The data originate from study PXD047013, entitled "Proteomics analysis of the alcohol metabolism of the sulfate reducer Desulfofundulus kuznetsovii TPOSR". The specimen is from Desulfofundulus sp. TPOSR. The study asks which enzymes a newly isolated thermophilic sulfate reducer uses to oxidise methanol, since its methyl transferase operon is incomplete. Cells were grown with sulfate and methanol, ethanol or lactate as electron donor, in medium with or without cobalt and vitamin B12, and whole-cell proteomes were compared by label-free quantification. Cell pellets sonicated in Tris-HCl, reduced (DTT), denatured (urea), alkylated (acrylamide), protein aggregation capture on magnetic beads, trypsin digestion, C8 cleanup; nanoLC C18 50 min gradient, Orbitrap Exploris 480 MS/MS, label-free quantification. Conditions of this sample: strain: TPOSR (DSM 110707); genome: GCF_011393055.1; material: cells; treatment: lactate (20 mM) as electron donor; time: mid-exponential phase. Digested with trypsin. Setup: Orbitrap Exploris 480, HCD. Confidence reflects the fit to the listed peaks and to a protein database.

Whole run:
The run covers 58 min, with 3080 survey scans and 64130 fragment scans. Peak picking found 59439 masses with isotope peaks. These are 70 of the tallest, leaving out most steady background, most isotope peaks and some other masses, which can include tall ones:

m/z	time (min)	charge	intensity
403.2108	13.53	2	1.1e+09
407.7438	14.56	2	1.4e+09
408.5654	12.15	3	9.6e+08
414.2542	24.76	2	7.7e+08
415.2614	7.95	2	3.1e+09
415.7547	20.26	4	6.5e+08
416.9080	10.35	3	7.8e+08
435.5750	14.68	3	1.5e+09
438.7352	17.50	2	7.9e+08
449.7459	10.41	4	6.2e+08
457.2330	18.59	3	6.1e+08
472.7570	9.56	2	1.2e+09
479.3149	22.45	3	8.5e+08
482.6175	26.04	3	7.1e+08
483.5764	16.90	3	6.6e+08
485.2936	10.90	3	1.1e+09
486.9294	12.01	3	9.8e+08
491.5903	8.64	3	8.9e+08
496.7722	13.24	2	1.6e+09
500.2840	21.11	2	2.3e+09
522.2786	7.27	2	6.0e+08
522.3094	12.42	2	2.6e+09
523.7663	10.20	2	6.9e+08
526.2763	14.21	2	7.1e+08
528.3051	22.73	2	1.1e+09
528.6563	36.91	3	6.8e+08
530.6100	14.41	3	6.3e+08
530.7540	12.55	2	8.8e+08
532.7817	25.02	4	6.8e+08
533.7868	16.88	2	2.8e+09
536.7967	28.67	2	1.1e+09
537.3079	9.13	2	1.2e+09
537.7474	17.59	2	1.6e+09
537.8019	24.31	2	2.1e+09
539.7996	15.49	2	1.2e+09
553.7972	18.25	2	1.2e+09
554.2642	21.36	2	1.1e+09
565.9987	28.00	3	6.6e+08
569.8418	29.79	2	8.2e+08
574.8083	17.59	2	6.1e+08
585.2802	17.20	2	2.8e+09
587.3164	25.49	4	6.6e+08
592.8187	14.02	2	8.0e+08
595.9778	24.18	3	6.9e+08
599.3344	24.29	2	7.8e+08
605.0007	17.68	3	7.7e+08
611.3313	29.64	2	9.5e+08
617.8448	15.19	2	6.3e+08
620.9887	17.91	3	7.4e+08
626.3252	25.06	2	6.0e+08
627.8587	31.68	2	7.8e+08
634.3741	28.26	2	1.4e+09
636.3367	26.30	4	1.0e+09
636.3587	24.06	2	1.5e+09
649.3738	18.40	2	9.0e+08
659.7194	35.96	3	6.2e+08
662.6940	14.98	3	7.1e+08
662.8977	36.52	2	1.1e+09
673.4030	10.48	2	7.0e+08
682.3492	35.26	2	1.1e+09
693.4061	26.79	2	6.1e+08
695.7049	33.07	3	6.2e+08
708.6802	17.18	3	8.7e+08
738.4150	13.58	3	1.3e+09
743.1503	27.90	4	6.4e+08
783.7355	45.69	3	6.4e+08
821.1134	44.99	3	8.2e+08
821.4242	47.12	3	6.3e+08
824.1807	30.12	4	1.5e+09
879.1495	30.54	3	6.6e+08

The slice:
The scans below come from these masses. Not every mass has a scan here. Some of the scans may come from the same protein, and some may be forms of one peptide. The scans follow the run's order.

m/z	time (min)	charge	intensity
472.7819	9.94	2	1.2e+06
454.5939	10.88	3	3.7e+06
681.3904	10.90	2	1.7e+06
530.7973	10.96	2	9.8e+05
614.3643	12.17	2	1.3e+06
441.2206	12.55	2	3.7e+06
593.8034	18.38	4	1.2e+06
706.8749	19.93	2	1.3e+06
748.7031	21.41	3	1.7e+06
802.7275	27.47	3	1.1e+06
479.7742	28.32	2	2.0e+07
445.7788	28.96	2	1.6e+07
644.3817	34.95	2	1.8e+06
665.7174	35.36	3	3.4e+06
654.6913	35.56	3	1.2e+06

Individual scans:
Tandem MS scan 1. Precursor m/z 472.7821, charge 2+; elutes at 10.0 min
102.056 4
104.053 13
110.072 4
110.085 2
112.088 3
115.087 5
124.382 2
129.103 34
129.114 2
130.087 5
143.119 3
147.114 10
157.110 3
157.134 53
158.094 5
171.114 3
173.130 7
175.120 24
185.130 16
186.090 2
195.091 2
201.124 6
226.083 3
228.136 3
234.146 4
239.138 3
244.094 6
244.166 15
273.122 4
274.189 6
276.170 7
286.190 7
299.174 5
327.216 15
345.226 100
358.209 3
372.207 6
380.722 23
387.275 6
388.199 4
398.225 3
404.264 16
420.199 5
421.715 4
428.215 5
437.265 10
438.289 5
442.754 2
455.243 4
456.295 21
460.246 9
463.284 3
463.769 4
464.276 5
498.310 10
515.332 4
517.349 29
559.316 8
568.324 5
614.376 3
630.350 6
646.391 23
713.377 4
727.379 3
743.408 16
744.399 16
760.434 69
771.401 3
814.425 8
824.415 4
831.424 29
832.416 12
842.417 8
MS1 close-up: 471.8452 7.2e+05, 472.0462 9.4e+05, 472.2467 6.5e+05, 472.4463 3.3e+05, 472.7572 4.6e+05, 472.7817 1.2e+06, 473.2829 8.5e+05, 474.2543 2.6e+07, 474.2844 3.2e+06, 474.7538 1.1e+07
Fragment matches: 102.056 = E immonium | 112.088 = R-NH3 immonium | 129.114 = R immonium | 157.110 = y1-H2O | 157.134 = a2 | 158.094 = y1-NH3 | 175.120 = y1 | 185.130 = b2 | 276.170 = y2 | 299.174 = b3 | 372.207 = y6-NH3++ | 380.722 = y6++ | 404.264 = y3 | 428.215 = b4 | 437.265 = y7++ | 517.349 = y4 | 646.391 = y5 | 743.408 = y6-NH3 | 760.434 = y6
Top hit: ALNEIKTR
Chance of being right: 99%
From: Protein RecA (recA, A0A1M6F0C9, Desulfofundulus thermosubterraneus)
Likely co-fragmented peptide: ISNAVSEPK/2 at m/z 472.76, with 147.114 = y1 | 201.124 = b2 | 244.166 = y2 | 460.246 = y4 | 559.316 = y5 | 630.350 = y6 | 831.424 = y8

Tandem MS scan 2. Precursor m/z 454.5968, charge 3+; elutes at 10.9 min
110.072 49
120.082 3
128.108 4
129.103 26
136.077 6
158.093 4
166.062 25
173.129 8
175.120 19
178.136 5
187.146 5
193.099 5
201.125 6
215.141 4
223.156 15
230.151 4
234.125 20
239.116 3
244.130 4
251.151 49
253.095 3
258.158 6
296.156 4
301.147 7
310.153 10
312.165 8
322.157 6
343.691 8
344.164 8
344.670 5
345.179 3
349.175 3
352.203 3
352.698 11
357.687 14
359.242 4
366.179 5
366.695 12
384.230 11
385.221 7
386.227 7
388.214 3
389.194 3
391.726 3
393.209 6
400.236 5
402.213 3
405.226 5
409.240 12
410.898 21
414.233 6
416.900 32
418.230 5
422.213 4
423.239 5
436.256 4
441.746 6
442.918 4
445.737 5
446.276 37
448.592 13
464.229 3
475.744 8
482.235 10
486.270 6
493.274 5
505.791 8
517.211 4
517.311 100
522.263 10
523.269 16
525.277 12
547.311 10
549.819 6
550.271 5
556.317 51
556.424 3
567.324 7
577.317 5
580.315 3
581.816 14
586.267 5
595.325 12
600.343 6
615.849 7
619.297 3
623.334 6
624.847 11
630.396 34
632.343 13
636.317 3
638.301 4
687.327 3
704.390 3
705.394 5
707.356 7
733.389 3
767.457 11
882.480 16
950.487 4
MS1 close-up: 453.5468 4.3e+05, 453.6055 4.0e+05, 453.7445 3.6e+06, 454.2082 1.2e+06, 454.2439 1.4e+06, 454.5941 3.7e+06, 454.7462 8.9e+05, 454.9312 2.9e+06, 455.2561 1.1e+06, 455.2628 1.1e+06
Fragment matches: 110.072 = H immonium | 158.093 = y1-NH3 | 173.129 = int(SL-CO) | 175.120 = y1 | 201.125 = int(SL) | 223.156 = a2 | 230.151 = int(TK) | 239.116 = int(HT) | 244.130 = int(KD) | 251.151 = b2 | 253.095 = int(DH) | 345.179 = int(TKD) | 352.203 = b3 | 357.687 = b6-H2O++ | 359.242 = y3 | 366.179 = int(DHL) | 366.695 = b6++ | 384.230 = y7++ | 414.233 = b7-H2O++ | 416.900 = y11+++ | 423.239 = b7++ | 441.746 = y8++ | 446.276 = y4 | 448.592 = parent-H2O+++ | 482.235 = int(HTKD) | 505.791 = y9++ | 517.311 = y5 | 547.311 = y10-H2O++ | 556.317 = y10++ | 567.324 = a5 | 577.317 = b5-H2O | 595.325 = b5 | 624.847 = y11++ | 630.396 = y6 | 767.457 = y7 | 882.480 = y8
Top hit: LHTKDHLASLAR
Chance of being right: 99%
From: Glutamate synthase domain-containing protein 1 (SAMN02745219_02638, A0A1M6JKZ7, Desulfofundulus thermosubterraneus)

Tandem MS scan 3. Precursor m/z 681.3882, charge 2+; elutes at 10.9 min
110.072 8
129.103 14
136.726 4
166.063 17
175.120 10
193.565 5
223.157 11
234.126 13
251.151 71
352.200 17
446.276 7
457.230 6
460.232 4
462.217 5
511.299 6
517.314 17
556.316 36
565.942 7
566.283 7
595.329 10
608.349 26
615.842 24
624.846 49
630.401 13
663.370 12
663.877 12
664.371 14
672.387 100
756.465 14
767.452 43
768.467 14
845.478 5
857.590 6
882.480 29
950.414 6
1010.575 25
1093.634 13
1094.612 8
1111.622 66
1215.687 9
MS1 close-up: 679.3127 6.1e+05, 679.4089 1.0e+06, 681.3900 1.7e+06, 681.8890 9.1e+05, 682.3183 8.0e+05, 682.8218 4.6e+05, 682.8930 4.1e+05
The same neutral mass as scan 2, at another charge and at about the same time. Shared peaks include scan 2's y1, y4, y5, y6, y7, y8, y10++ and y11++.
Fragment matches: 110.072 = H immonium | 175.120 = y1 | 223.157 = a2 | 251.151 = b2 | 352.200 = b3 | 446.276 = y4 | 517.314 = y5 | 556.316 = y10++ | 595.329 = b5 | 615.842 = y11-H2O++ | 624.846 = y11++ | 630.401 = y6 | 672.387 = parent-H2O++ | 767.452 = y7 | 845.478 = b7 | 882.480 = y8 | 1010.575 = y9 | 1093.634 = y10-H2O | 1094.612 = y10-NH3 | 1111.622 = y10
Top hit: LHTKDHLASLAR
Chance of being right: 99%
From: Glutamate synthase domain-containing protein 1 (SAMN02745219_02638, A0A1M6JKZ7, Desulfofundulus thermosubterraneus)

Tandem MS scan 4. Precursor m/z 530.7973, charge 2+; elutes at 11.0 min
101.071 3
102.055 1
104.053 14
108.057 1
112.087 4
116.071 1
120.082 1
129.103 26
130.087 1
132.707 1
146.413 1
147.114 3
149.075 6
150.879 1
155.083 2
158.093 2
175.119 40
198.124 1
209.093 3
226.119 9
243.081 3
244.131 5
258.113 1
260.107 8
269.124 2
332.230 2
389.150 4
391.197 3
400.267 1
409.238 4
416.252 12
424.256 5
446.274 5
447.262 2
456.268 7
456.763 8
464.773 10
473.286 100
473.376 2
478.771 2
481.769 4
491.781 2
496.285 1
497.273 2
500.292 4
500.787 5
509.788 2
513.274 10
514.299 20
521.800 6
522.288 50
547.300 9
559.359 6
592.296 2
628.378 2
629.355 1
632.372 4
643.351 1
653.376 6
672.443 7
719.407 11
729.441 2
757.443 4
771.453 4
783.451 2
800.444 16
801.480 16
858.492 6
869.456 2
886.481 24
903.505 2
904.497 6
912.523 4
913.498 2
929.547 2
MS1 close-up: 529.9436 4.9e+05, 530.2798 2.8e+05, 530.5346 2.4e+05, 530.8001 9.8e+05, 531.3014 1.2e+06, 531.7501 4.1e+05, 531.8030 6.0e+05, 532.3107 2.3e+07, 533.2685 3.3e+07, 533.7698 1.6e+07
Fragment matches: 101.071 = Q immonium | 102.055 = E immonium | 104.053 = M immonium | 129.103 = y1-H2O | 130.087 = y1-NH3 | 147.114 = y1 | 243.081 = b2-NH3 | 260.107 = b2 | 332.230 = y3 | 389.150 = b3 | 446.274 = y4 | 456.268 = y8-H2O++ | 456.763 = y8-NH3++ | 522.288 = parent-NH3++ | 559.359 = y5 | 672.443 = y6 | 801.480 = y7 | 912.523 = y8-NH3 | 929.547 = y8
Top hit: MQELINKGK
Chance of being right: 99%
From: Zinc ABC transporter substrate-binding protein (GFC01_06365, A0A6N7IPC6, Desulfofundulus thermobenzoicus)

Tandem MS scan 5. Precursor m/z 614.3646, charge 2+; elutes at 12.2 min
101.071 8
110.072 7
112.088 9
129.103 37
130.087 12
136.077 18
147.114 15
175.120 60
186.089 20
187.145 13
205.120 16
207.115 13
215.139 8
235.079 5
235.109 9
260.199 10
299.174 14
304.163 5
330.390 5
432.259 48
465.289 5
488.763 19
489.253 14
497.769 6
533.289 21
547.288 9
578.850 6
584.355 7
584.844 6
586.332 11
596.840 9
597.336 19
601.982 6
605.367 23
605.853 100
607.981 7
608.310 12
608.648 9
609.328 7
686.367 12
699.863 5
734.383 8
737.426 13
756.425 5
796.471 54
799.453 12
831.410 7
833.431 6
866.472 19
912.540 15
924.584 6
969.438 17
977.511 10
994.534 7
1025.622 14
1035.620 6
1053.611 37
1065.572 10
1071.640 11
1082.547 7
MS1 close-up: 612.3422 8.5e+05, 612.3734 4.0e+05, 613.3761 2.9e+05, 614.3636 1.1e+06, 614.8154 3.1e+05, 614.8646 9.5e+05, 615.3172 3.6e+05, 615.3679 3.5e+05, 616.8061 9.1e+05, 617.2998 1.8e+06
Fragment matches: 112.088 = R-NH3 immonium | 175.120 = y1 | 186.089 = b2 | 299.174 = b3 | 304.163 = y2 | 432.259 = y3 | 465.289 = y7++ | 547.288 = y4 | 578.850 = y9++ | 605.367 = parent-H2O++ | 605.853 = parent-NH3++ | 686.367 = y5-NH3 | 796.471 = b7 | 799.453 = y6-NH3 | 912.540 = y7-NH3 | 924.584 = b8 | 1025.622 = y8-NH3 | 1053.611 = b9
Top hit: ANLLLRDKER
Chance of being right: 95%
From: Maltodextrin phosphorylase (SAMN02745219_00188, A0A1M6AL29, Desulfofundulus thermosubterraneus)

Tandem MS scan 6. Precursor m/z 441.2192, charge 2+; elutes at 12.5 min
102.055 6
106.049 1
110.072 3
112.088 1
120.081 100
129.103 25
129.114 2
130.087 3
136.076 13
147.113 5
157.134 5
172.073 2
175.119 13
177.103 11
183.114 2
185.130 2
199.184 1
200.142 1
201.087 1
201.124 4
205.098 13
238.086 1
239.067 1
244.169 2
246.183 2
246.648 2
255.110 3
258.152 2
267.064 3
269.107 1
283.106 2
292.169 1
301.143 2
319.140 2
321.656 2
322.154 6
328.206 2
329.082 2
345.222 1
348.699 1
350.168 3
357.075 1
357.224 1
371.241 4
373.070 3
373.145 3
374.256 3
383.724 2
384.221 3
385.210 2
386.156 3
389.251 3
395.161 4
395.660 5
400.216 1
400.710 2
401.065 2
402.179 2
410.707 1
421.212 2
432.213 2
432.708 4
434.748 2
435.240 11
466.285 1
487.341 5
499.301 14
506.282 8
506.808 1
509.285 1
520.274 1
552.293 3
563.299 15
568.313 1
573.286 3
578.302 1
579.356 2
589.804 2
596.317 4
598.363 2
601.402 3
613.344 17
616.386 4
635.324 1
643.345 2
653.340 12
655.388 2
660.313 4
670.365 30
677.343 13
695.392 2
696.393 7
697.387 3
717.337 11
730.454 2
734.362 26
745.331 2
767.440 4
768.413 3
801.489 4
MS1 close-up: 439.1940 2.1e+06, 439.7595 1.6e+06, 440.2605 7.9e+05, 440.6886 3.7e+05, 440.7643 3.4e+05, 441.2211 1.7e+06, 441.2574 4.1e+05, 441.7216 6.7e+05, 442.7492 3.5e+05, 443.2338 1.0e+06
Fragment matches: 112.088 = R-NH3 immonium | 120.081 = F immonium | 129.114 = R immonium | 157.134 = int(AI-CO) | 172.073 = int(GN) | 175.119 = y1 | 177.103 = a2 | 185.130 = int(AI) | 205.098 = b2 | 319.140 = b3 | 322.154 = y2 | 371.241 = y3-CH4SO | 432.213 = parent-H2O++ | 432.708 = parent-NH3++ | 435.240 = y3 | 499.301 = y5-CH4SO | 506.282 = y4 | 563.299 = y5 | 613.344 = y6-CH4SO | 660.313 = y6-NH3 | 670.365 = y7-CH4SO | 677.343 = y6 | 717.337 = y7-NH3 | 734.362 = y7
Top hit: FGNGAIM(ox)R
Chance of being right: 99%
From: Protein RecA (recA, A0A1M6F0C9, Desulfofundulus thermosubterraneus)

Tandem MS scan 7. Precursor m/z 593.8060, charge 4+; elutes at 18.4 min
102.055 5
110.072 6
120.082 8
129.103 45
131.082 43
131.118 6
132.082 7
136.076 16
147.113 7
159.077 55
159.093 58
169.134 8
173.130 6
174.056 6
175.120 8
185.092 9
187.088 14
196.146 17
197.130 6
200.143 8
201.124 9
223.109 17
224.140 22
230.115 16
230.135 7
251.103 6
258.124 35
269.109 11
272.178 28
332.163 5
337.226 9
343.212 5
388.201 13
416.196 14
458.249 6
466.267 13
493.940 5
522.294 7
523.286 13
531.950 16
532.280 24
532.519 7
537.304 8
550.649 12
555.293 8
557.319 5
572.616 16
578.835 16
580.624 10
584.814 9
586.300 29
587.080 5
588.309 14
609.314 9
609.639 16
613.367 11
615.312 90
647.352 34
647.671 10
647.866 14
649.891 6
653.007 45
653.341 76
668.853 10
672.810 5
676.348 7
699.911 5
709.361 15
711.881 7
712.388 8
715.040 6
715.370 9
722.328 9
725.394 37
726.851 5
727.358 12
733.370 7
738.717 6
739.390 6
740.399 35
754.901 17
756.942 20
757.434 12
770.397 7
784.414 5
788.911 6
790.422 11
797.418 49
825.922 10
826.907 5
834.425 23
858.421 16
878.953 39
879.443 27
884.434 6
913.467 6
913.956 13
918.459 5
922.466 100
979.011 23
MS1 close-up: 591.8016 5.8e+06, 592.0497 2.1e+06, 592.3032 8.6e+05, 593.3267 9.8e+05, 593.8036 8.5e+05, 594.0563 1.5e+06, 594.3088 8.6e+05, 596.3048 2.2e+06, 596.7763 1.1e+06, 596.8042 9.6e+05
Fragment matches: 102.055 = E immonium | 110.072 = H immonium | 129.103 = y1-H2O | 131.082 = a2 | 136.076 = Y immonium | 147.113 = y1 | 159.077 = b2 | 159.093 = W immonium | 173.130 = int(IS-CO) | 201.124 = int(IS) | 223.109 = int(SY-CO) | 230.115 = b3 | 251.103 = int(SY) | 258.124 = int(AW) | 388.201 = a4 | 416.196 = b4 | 493.940 = y13+++ | 522.294 = y9++ | 531.950 = y14+++ | 532.280 = y14+++ M+1 | 578.835 = y10++ | 586.300 = y15+++ | 615.312 = y16+++ | 647.352 = y11++ | 653.007 = y17+++ | 653.341 = y17+++ M+1 | 711.881 = y12++ | 712.388 = y12++ M+1 | 715.040 = y18+++ | 715.370 = y18+++ M+1 | 738.717 = y19+++ | 740.399 = y13++ | 788.911 = y14-NH3++ | 797.418 = y14++ | 878.953 = y15++ | 913.467 = y16-H2O++ | 913.956 = y16-NH3++ | 922.466 = y16++ | 979.011 = y17++
Top hit: SAAWISYNGEHLGQGRENVRK
Chance of being right: 99%
From: Protein RecA (recA, A0A1M6F0C9, Desulfofundulus thermosubterraneus)

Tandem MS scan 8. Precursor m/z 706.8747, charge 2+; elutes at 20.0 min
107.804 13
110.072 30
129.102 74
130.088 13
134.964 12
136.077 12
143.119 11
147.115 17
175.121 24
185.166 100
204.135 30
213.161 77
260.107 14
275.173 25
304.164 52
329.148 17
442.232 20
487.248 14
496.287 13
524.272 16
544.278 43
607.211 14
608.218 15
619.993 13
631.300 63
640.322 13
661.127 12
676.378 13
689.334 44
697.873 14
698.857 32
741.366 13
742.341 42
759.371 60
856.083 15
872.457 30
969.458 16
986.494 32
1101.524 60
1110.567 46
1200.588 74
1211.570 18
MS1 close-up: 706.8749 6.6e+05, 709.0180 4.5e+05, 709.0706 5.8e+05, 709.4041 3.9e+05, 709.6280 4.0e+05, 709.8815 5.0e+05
Fragment matches: 129.102 = y1-H2O | 130.088 = y1-NH3 | 147.115 = y1 | 185.166 = a2 | 204.135 = y2 | 213.161 = b2 | 275.173 = y3 | 329.148 = int(VDN) | 442.232 = int(VDNL) | 487.248 = y5 | 524.272 = b5-NH3 | 544.278 = y6 | 631.300 = y7 | 697.873 = parent-H2O++ | 741.366 = y8-H2O | 742.341 = y8-NH3 | 759.371 = y8 | 872.457 = y9 | 969.458 = y10-NH3 | 986.494 = y10 | 1101.524 = y11 | 1200.588 = y12
Top hit: LVVDNLQSGPDAGK
Chance of being right: 99%
From: Zinc ABC transporter substrate-binding protein (GFC01_06365, A0A6N7IPC6, Desulfofundulus thermobenzoicus)

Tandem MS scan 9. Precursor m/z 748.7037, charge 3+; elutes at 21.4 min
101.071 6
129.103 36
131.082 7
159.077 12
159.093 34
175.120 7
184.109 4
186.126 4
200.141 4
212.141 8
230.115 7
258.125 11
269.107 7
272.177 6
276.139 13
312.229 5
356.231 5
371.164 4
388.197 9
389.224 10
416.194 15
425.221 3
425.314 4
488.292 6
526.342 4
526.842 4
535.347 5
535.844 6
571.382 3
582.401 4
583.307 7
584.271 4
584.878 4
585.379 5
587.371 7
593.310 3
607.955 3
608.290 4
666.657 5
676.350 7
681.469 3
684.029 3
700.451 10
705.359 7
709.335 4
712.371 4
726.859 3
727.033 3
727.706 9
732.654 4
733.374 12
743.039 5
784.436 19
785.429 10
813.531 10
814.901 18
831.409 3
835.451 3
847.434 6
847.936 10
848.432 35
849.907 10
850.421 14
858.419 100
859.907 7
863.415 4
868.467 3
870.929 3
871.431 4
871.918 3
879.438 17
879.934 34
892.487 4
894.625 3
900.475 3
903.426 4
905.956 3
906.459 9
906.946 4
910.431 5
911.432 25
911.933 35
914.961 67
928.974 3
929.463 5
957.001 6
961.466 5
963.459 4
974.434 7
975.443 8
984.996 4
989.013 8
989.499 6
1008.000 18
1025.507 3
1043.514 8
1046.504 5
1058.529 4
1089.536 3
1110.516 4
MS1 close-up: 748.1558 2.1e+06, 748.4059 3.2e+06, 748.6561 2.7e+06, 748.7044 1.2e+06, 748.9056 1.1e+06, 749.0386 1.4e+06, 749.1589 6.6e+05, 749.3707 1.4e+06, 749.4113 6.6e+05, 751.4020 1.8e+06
Against scan 7, this peptide measures about 128.11 Da lighter. The peaks in common include that scan's b2, b3 and b4. Shifted by that mass, divided by the ion's charge: that scan's y13++ to 676.350 (y12++ here), y14++ to 733.374 (y13++ here), y15++ to 814.901 (y14++ here), y16++ to 858.419 (y15++ here), y17++ to 914.961 (y16++ here).
Fragment matches: 101.071 = Q immonium | 131.082 = a2 | 159.077 = b2 | 159.093 = W immonium | 175.120 = y1 | 230.115 = b3 | 388.197 = a4 | 416.194 = b4 | 676.350 = y12++ | 733.374 = y13++ | 743.039 = parent-NH3+++ | 814.901 = y14++ | 849.907 = y15-NH3++ | 858.419 = y15++ | 905.956 = y16-H2O++ | 906.459 = y16-NH3++ | 914.961 = y16++ | 1008.000 = y17++ | 1043.514 = y18++
Top hit: SAAWISYNGEHLGQGRENVR
Chance of being right: 90%
From: Protein RecA (recA, A0A1M6F0C9, Desulfofundulus thermosubterraneus)

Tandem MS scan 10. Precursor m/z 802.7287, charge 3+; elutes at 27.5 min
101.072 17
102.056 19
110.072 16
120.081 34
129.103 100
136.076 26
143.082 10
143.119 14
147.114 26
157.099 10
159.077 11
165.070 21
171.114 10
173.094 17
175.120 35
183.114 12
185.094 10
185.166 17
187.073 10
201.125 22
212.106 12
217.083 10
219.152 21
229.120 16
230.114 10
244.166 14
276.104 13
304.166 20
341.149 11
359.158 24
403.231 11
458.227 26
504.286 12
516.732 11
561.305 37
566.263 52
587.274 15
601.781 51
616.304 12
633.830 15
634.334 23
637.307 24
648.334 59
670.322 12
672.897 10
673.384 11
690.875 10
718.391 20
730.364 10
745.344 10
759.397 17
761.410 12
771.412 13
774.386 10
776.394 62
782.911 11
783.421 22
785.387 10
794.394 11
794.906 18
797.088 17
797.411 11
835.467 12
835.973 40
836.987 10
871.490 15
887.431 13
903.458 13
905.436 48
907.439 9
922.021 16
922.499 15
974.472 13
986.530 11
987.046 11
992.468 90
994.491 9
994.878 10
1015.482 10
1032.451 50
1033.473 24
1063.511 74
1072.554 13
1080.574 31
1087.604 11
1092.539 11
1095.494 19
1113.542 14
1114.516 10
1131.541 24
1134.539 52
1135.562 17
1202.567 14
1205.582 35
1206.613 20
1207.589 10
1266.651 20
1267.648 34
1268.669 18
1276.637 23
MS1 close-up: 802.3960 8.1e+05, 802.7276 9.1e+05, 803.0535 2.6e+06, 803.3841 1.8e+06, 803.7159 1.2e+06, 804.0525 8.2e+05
Fragment matches: 101.072 = Q immonium | 102.056 = E immonium | 173.094 = b2 | 175.120 = y1 | 212.106 = b3-H2O | 230.114 = b3 | 304.166 = y2 | 341.149 = b4-H2O | 359.158 = b4 | 403.231 = y3 | 458.227 = b5 | 504.286 = y4 | 561.305 = y5 | 616.304 = b7 | 648.334 = y6 | 776.394 = y7 | 887.431 = y8-H2O | 905.436 = y8 | 974.472 = y9-H2O | 992.468 = y9 | 1015.482 = y21-H2O++ | 1063.511 = y10 | 1134.539 = y11 | 1205.582 = y12 | 1276.637 = y13
Top hit: ATGEVSAASQEVAAAASEQSGTVER
Chance of being right: 90%
From: Methyl-accepting chemotaxis protein (SAMN02745219_00141, A0A1M6AH07, Desulfofundulus thermosubterraneus)

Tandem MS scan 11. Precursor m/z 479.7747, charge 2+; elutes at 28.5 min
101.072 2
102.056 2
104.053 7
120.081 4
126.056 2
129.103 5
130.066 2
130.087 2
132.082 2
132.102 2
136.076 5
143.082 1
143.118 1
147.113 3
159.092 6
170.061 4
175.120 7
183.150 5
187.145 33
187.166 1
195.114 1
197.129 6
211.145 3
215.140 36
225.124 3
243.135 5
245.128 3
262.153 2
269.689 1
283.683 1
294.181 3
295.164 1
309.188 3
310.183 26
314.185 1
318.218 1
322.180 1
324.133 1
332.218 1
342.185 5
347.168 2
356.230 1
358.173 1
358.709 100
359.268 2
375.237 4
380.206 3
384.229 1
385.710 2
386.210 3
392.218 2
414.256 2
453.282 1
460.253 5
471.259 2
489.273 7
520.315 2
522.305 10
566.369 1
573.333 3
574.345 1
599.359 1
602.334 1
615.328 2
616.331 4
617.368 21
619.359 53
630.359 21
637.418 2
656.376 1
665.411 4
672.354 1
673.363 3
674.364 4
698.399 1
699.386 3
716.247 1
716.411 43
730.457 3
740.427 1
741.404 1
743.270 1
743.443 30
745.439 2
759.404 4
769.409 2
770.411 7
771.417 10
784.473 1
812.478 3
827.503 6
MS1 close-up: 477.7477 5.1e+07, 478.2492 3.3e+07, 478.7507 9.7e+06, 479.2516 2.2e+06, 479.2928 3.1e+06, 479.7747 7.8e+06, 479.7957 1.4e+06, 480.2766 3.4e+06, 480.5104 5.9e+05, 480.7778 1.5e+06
Fragment matches: 104.053 = M immonium | 129.103 = y1-H2O | 130.087 = y1-NH3 | 136.076 = Y immonium | 147.113 = y1 | 309.188 = y5++ | 342.185 = b3 | 414.256 = y7++ | 471.259 = parent-NH3++ | 520.315 = y4 | 617.368 = y5 | 730.457 = y6 | 827.503 = y7
Top hit: MPLPPYIK
Chance of being right: 90%
From: S-adenosylmethionine:tRNA ribosyltransferase-isomerase (queA, A0A1M6H7H7, Desulfofundulus thermosubterraneus)

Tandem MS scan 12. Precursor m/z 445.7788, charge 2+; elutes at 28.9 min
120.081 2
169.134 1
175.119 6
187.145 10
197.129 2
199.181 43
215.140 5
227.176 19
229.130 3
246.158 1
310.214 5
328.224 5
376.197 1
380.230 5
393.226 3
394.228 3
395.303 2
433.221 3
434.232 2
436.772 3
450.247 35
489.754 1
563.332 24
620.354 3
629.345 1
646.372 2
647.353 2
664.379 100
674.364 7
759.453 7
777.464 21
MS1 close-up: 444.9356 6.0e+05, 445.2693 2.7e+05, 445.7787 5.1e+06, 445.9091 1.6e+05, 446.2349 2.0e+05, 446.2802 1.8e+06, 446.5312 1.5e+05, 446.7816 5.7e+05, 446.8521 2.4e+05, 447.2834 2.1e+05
Fragment matches: 120.081 = F immonium | 175.119 = y1 | 187.145 = int(LT-CO) | 197.129 = int(LT-H2O) | 199.181 = a2 | 215.140 = int(LT) | 227.176 = b2 | 229.130 = y2-NH3 | 246.158 = y2 | 310.214 = b3-H2O | 328.224 = b3 | 376.197 = y3-NH3 | 380.230 = y7-H2O++ | 393.226 = y3 | 433.221 = y4-NH3 | 436.772 = parent-H2O++ | 450.247 = y4 | 563.332 = y5 | 646.372 = y6-H2O | 647.353 = y6-NH3 | 664.379 = y6 | 759.453 = y7-H2O | 777.464 = y7
Top hit: ILTIGFAR
Chance of being right: 99%
From: Maltodextrin phosphorylase (SAMN02745219_00188, A0A1M6AL29, Desulfofundulus thermosubterraneus)

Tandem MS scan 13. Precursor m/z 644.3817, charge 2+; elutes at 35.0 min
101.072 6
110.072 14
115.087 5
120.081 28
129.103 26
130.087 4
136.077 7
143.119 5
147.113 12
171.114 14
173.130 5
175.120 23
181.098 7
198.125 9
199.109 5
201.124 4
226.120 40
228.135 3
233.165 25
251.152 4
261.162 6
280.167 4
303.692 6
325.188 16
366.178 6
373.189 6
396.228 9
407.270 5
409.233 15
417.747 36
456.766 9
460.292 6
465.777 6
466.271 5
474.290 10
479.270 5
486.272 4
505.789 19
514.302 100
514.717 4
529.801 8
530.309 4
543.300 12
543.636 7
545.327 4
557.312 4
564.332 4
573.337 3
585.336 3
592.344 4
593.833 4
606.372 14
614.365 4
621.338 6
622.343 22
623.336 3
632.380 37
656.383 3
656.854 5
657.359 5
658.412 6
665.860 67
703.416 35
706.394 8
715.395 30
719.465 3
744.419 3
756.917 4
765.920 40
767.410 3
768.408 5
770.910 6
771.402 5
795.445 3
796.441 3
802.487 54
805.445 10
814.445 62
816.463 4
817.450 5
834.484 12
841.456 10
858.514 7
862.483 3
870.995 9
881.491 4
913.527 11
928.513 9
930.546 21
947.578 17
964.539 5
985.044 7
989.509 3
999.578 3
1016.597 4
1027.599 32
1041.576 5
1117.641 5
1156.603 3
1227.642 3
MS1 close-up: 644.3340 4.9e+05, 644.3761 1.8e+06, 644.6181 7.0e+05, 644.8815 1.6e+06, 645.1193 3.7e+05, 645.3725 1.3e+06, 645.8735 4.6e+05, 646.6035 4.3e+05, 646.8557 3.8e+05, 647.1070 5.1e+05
Fragment matches: 129.103 = y1-H2O | 130.087 = y1-NH3 | 143.119 = a2 | 147.113 = y1 | 171.114 = b2 | 474.290 = y4 | 545.327 = y5 | 658.412 = y6 | 999.578 = y10-NH3 | 1016.597 = y10 | 1117.641 = y11
Top hit: VATGTSLIADIVK
Chance of being right: 90%
From: Zinc ABC transporter substrate-binding protein (GFC01_06365, A0A6N7IPC6, Desulfofundulus thermobenzoicus)

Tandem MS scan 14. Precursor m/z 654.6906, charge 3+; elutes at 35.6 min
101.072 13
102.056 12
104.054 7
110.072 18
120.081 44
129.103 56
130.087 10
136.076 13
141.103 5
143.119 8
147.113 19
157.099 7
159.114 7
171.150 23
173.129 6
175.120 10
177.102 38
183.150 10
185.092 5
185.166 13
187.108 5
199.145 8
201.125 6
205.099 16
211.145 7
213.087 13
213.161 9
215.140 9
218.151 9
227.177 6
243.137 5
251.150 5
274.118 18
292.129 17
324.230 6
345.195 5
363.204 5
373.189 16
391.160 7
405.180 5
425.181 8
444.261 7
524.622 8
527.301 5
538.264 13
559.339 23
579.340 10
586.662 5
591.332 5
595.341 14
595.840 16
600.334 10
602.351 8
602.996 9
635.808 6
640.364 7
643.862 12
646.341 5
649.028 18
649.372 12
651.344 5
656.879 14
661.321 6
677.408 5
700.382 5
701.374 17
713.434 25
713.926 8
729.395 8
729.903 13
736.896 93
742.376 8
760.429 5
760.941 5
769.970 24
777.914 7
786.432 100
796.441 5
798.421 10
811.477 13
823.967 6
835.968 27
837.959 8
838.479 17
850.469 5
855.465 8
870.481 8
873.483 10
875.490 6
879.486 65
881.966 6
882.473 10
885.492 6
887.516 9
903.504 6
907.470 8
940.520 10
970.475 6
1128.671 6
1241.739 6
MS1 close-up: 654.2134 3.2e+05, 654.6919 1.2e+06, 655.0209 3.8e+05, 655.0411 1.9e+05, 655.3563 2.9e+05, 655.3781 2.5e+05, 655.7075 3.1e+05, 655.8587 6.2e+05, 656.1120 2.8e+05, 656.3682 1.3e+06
Fragment matches: 101.072 = Q immonium | 102.056 = E immonium | 120.081 = F immonium | 175.120 = y1 | 177.102 = a2 | 205.099 = b2 | 274.118 = b3-H2O | 292.129 = b3 | 373.189 = b4-H2O | 579.340 = y10++ | 643.862 = y11++ | 661.321 = y6 | 701.374 = y12++ | 736.896 = y13++ | 777.914 = y14-NH3++ | 786.432 = y14++ | 835.968 = y15++ | 870.481 = y16-H2O++ | 879.486 = y16++ | 885.492 = y8-NH3
Top hit: GFSVVAN(deam)EVRKLAEQSAR
Chance of being right: 98%
From: Methyl-accepting chemotaxis protein (SAMN02745219_00141, A0A1M6AH07, Desulfofundulus thermosubterraneus)

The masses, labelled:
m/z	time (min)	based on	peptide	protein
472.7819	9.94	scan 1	ALNEIKTR	recA
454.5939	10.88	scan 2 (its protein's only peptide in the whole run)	LHTKDHLASLAR	Glutamate synthase domain-containing protein 1 (A0A1M6JKZ7) (rests on one peptide)
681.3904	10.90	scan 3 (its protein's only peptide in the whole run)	LHTKDHLASLAR	Glutamate synthase domain-containing protein 1 (A0A1M6JKZ7) (rests on one peptide)
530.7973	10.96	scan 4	MQELINKGK	Zinc ABC transporter substrate-binding protein (A0A6N7IPC6)
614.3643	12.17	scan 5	ANLLLRDKER	Maltodextrin phosphorylase (A0A1M6AL29)
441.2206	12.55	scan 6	FGNGAIM(ox)R	recA
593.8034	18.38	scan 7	SAAWISYNGEHLGQGRENVRK	recA
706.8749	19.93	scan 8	LVVDNLQSGPDAGK	Zinc ABC transporter substrate-binding protein (A0A6N7IPC6)
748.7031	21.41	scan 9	SAAWISYNGEHLGQGRENVR	recA
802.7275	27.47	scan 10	ATGEVSAASQEVAAAASEQSGTVER	Methyl-accepting chemotaxis protein (A0A1M6AH07)
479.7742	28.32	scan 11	MPLPPYIK	queA
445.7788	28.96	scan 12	ILTIGFAR	Maltodextrin phosphorylase (A0A1M6AL29)
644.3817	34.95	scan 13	VATGTSLIADIVK	Zinc ABC transporter substrate-binding protein (A0A6N7IPC6)
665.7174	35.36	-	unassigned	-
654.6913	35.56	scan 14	GFSVVAN(deam)EVRKLAEQSAR	Methyl-accepting chemotaxis protein (A0A1M6AH07)

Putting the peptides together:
- Scans 1, 6, 7 and 9: 4 peptides of Protein RecA (recA, A0A1M6F0C9, Desulfofundulus thermosubterraneus). These scans cover residues 18-33 and 294-314 of its 362 residues.
- Scans 4, 8 and 13: 3 peptides of Zinc ABC transporter substrate-binding protein (GFC01_06365, A0A6N7IPC6, Desulfofundulus thermobenzoicus). These scans cover residues 33-45, 209-217 and 223-236 of its 281 residues.
- Scans 5 and 12: 2 peptides of Maltodextrin phosphorylase (SAMN02745219_00188, A0A1M6AL29, Desulfofundulus thermosubterraneus). These scans cover residues 494-501 and 509-518 of its 867 residues.
- Scans 10 and 14: 2 peptides of Methyl-accepting chemotaxis protein (SAMN02745219_00141, A0A1M6AH07, Desulfofundulus thermosubterraneus). These scans cover residues 497-514 and 578-602 of its 627 residues.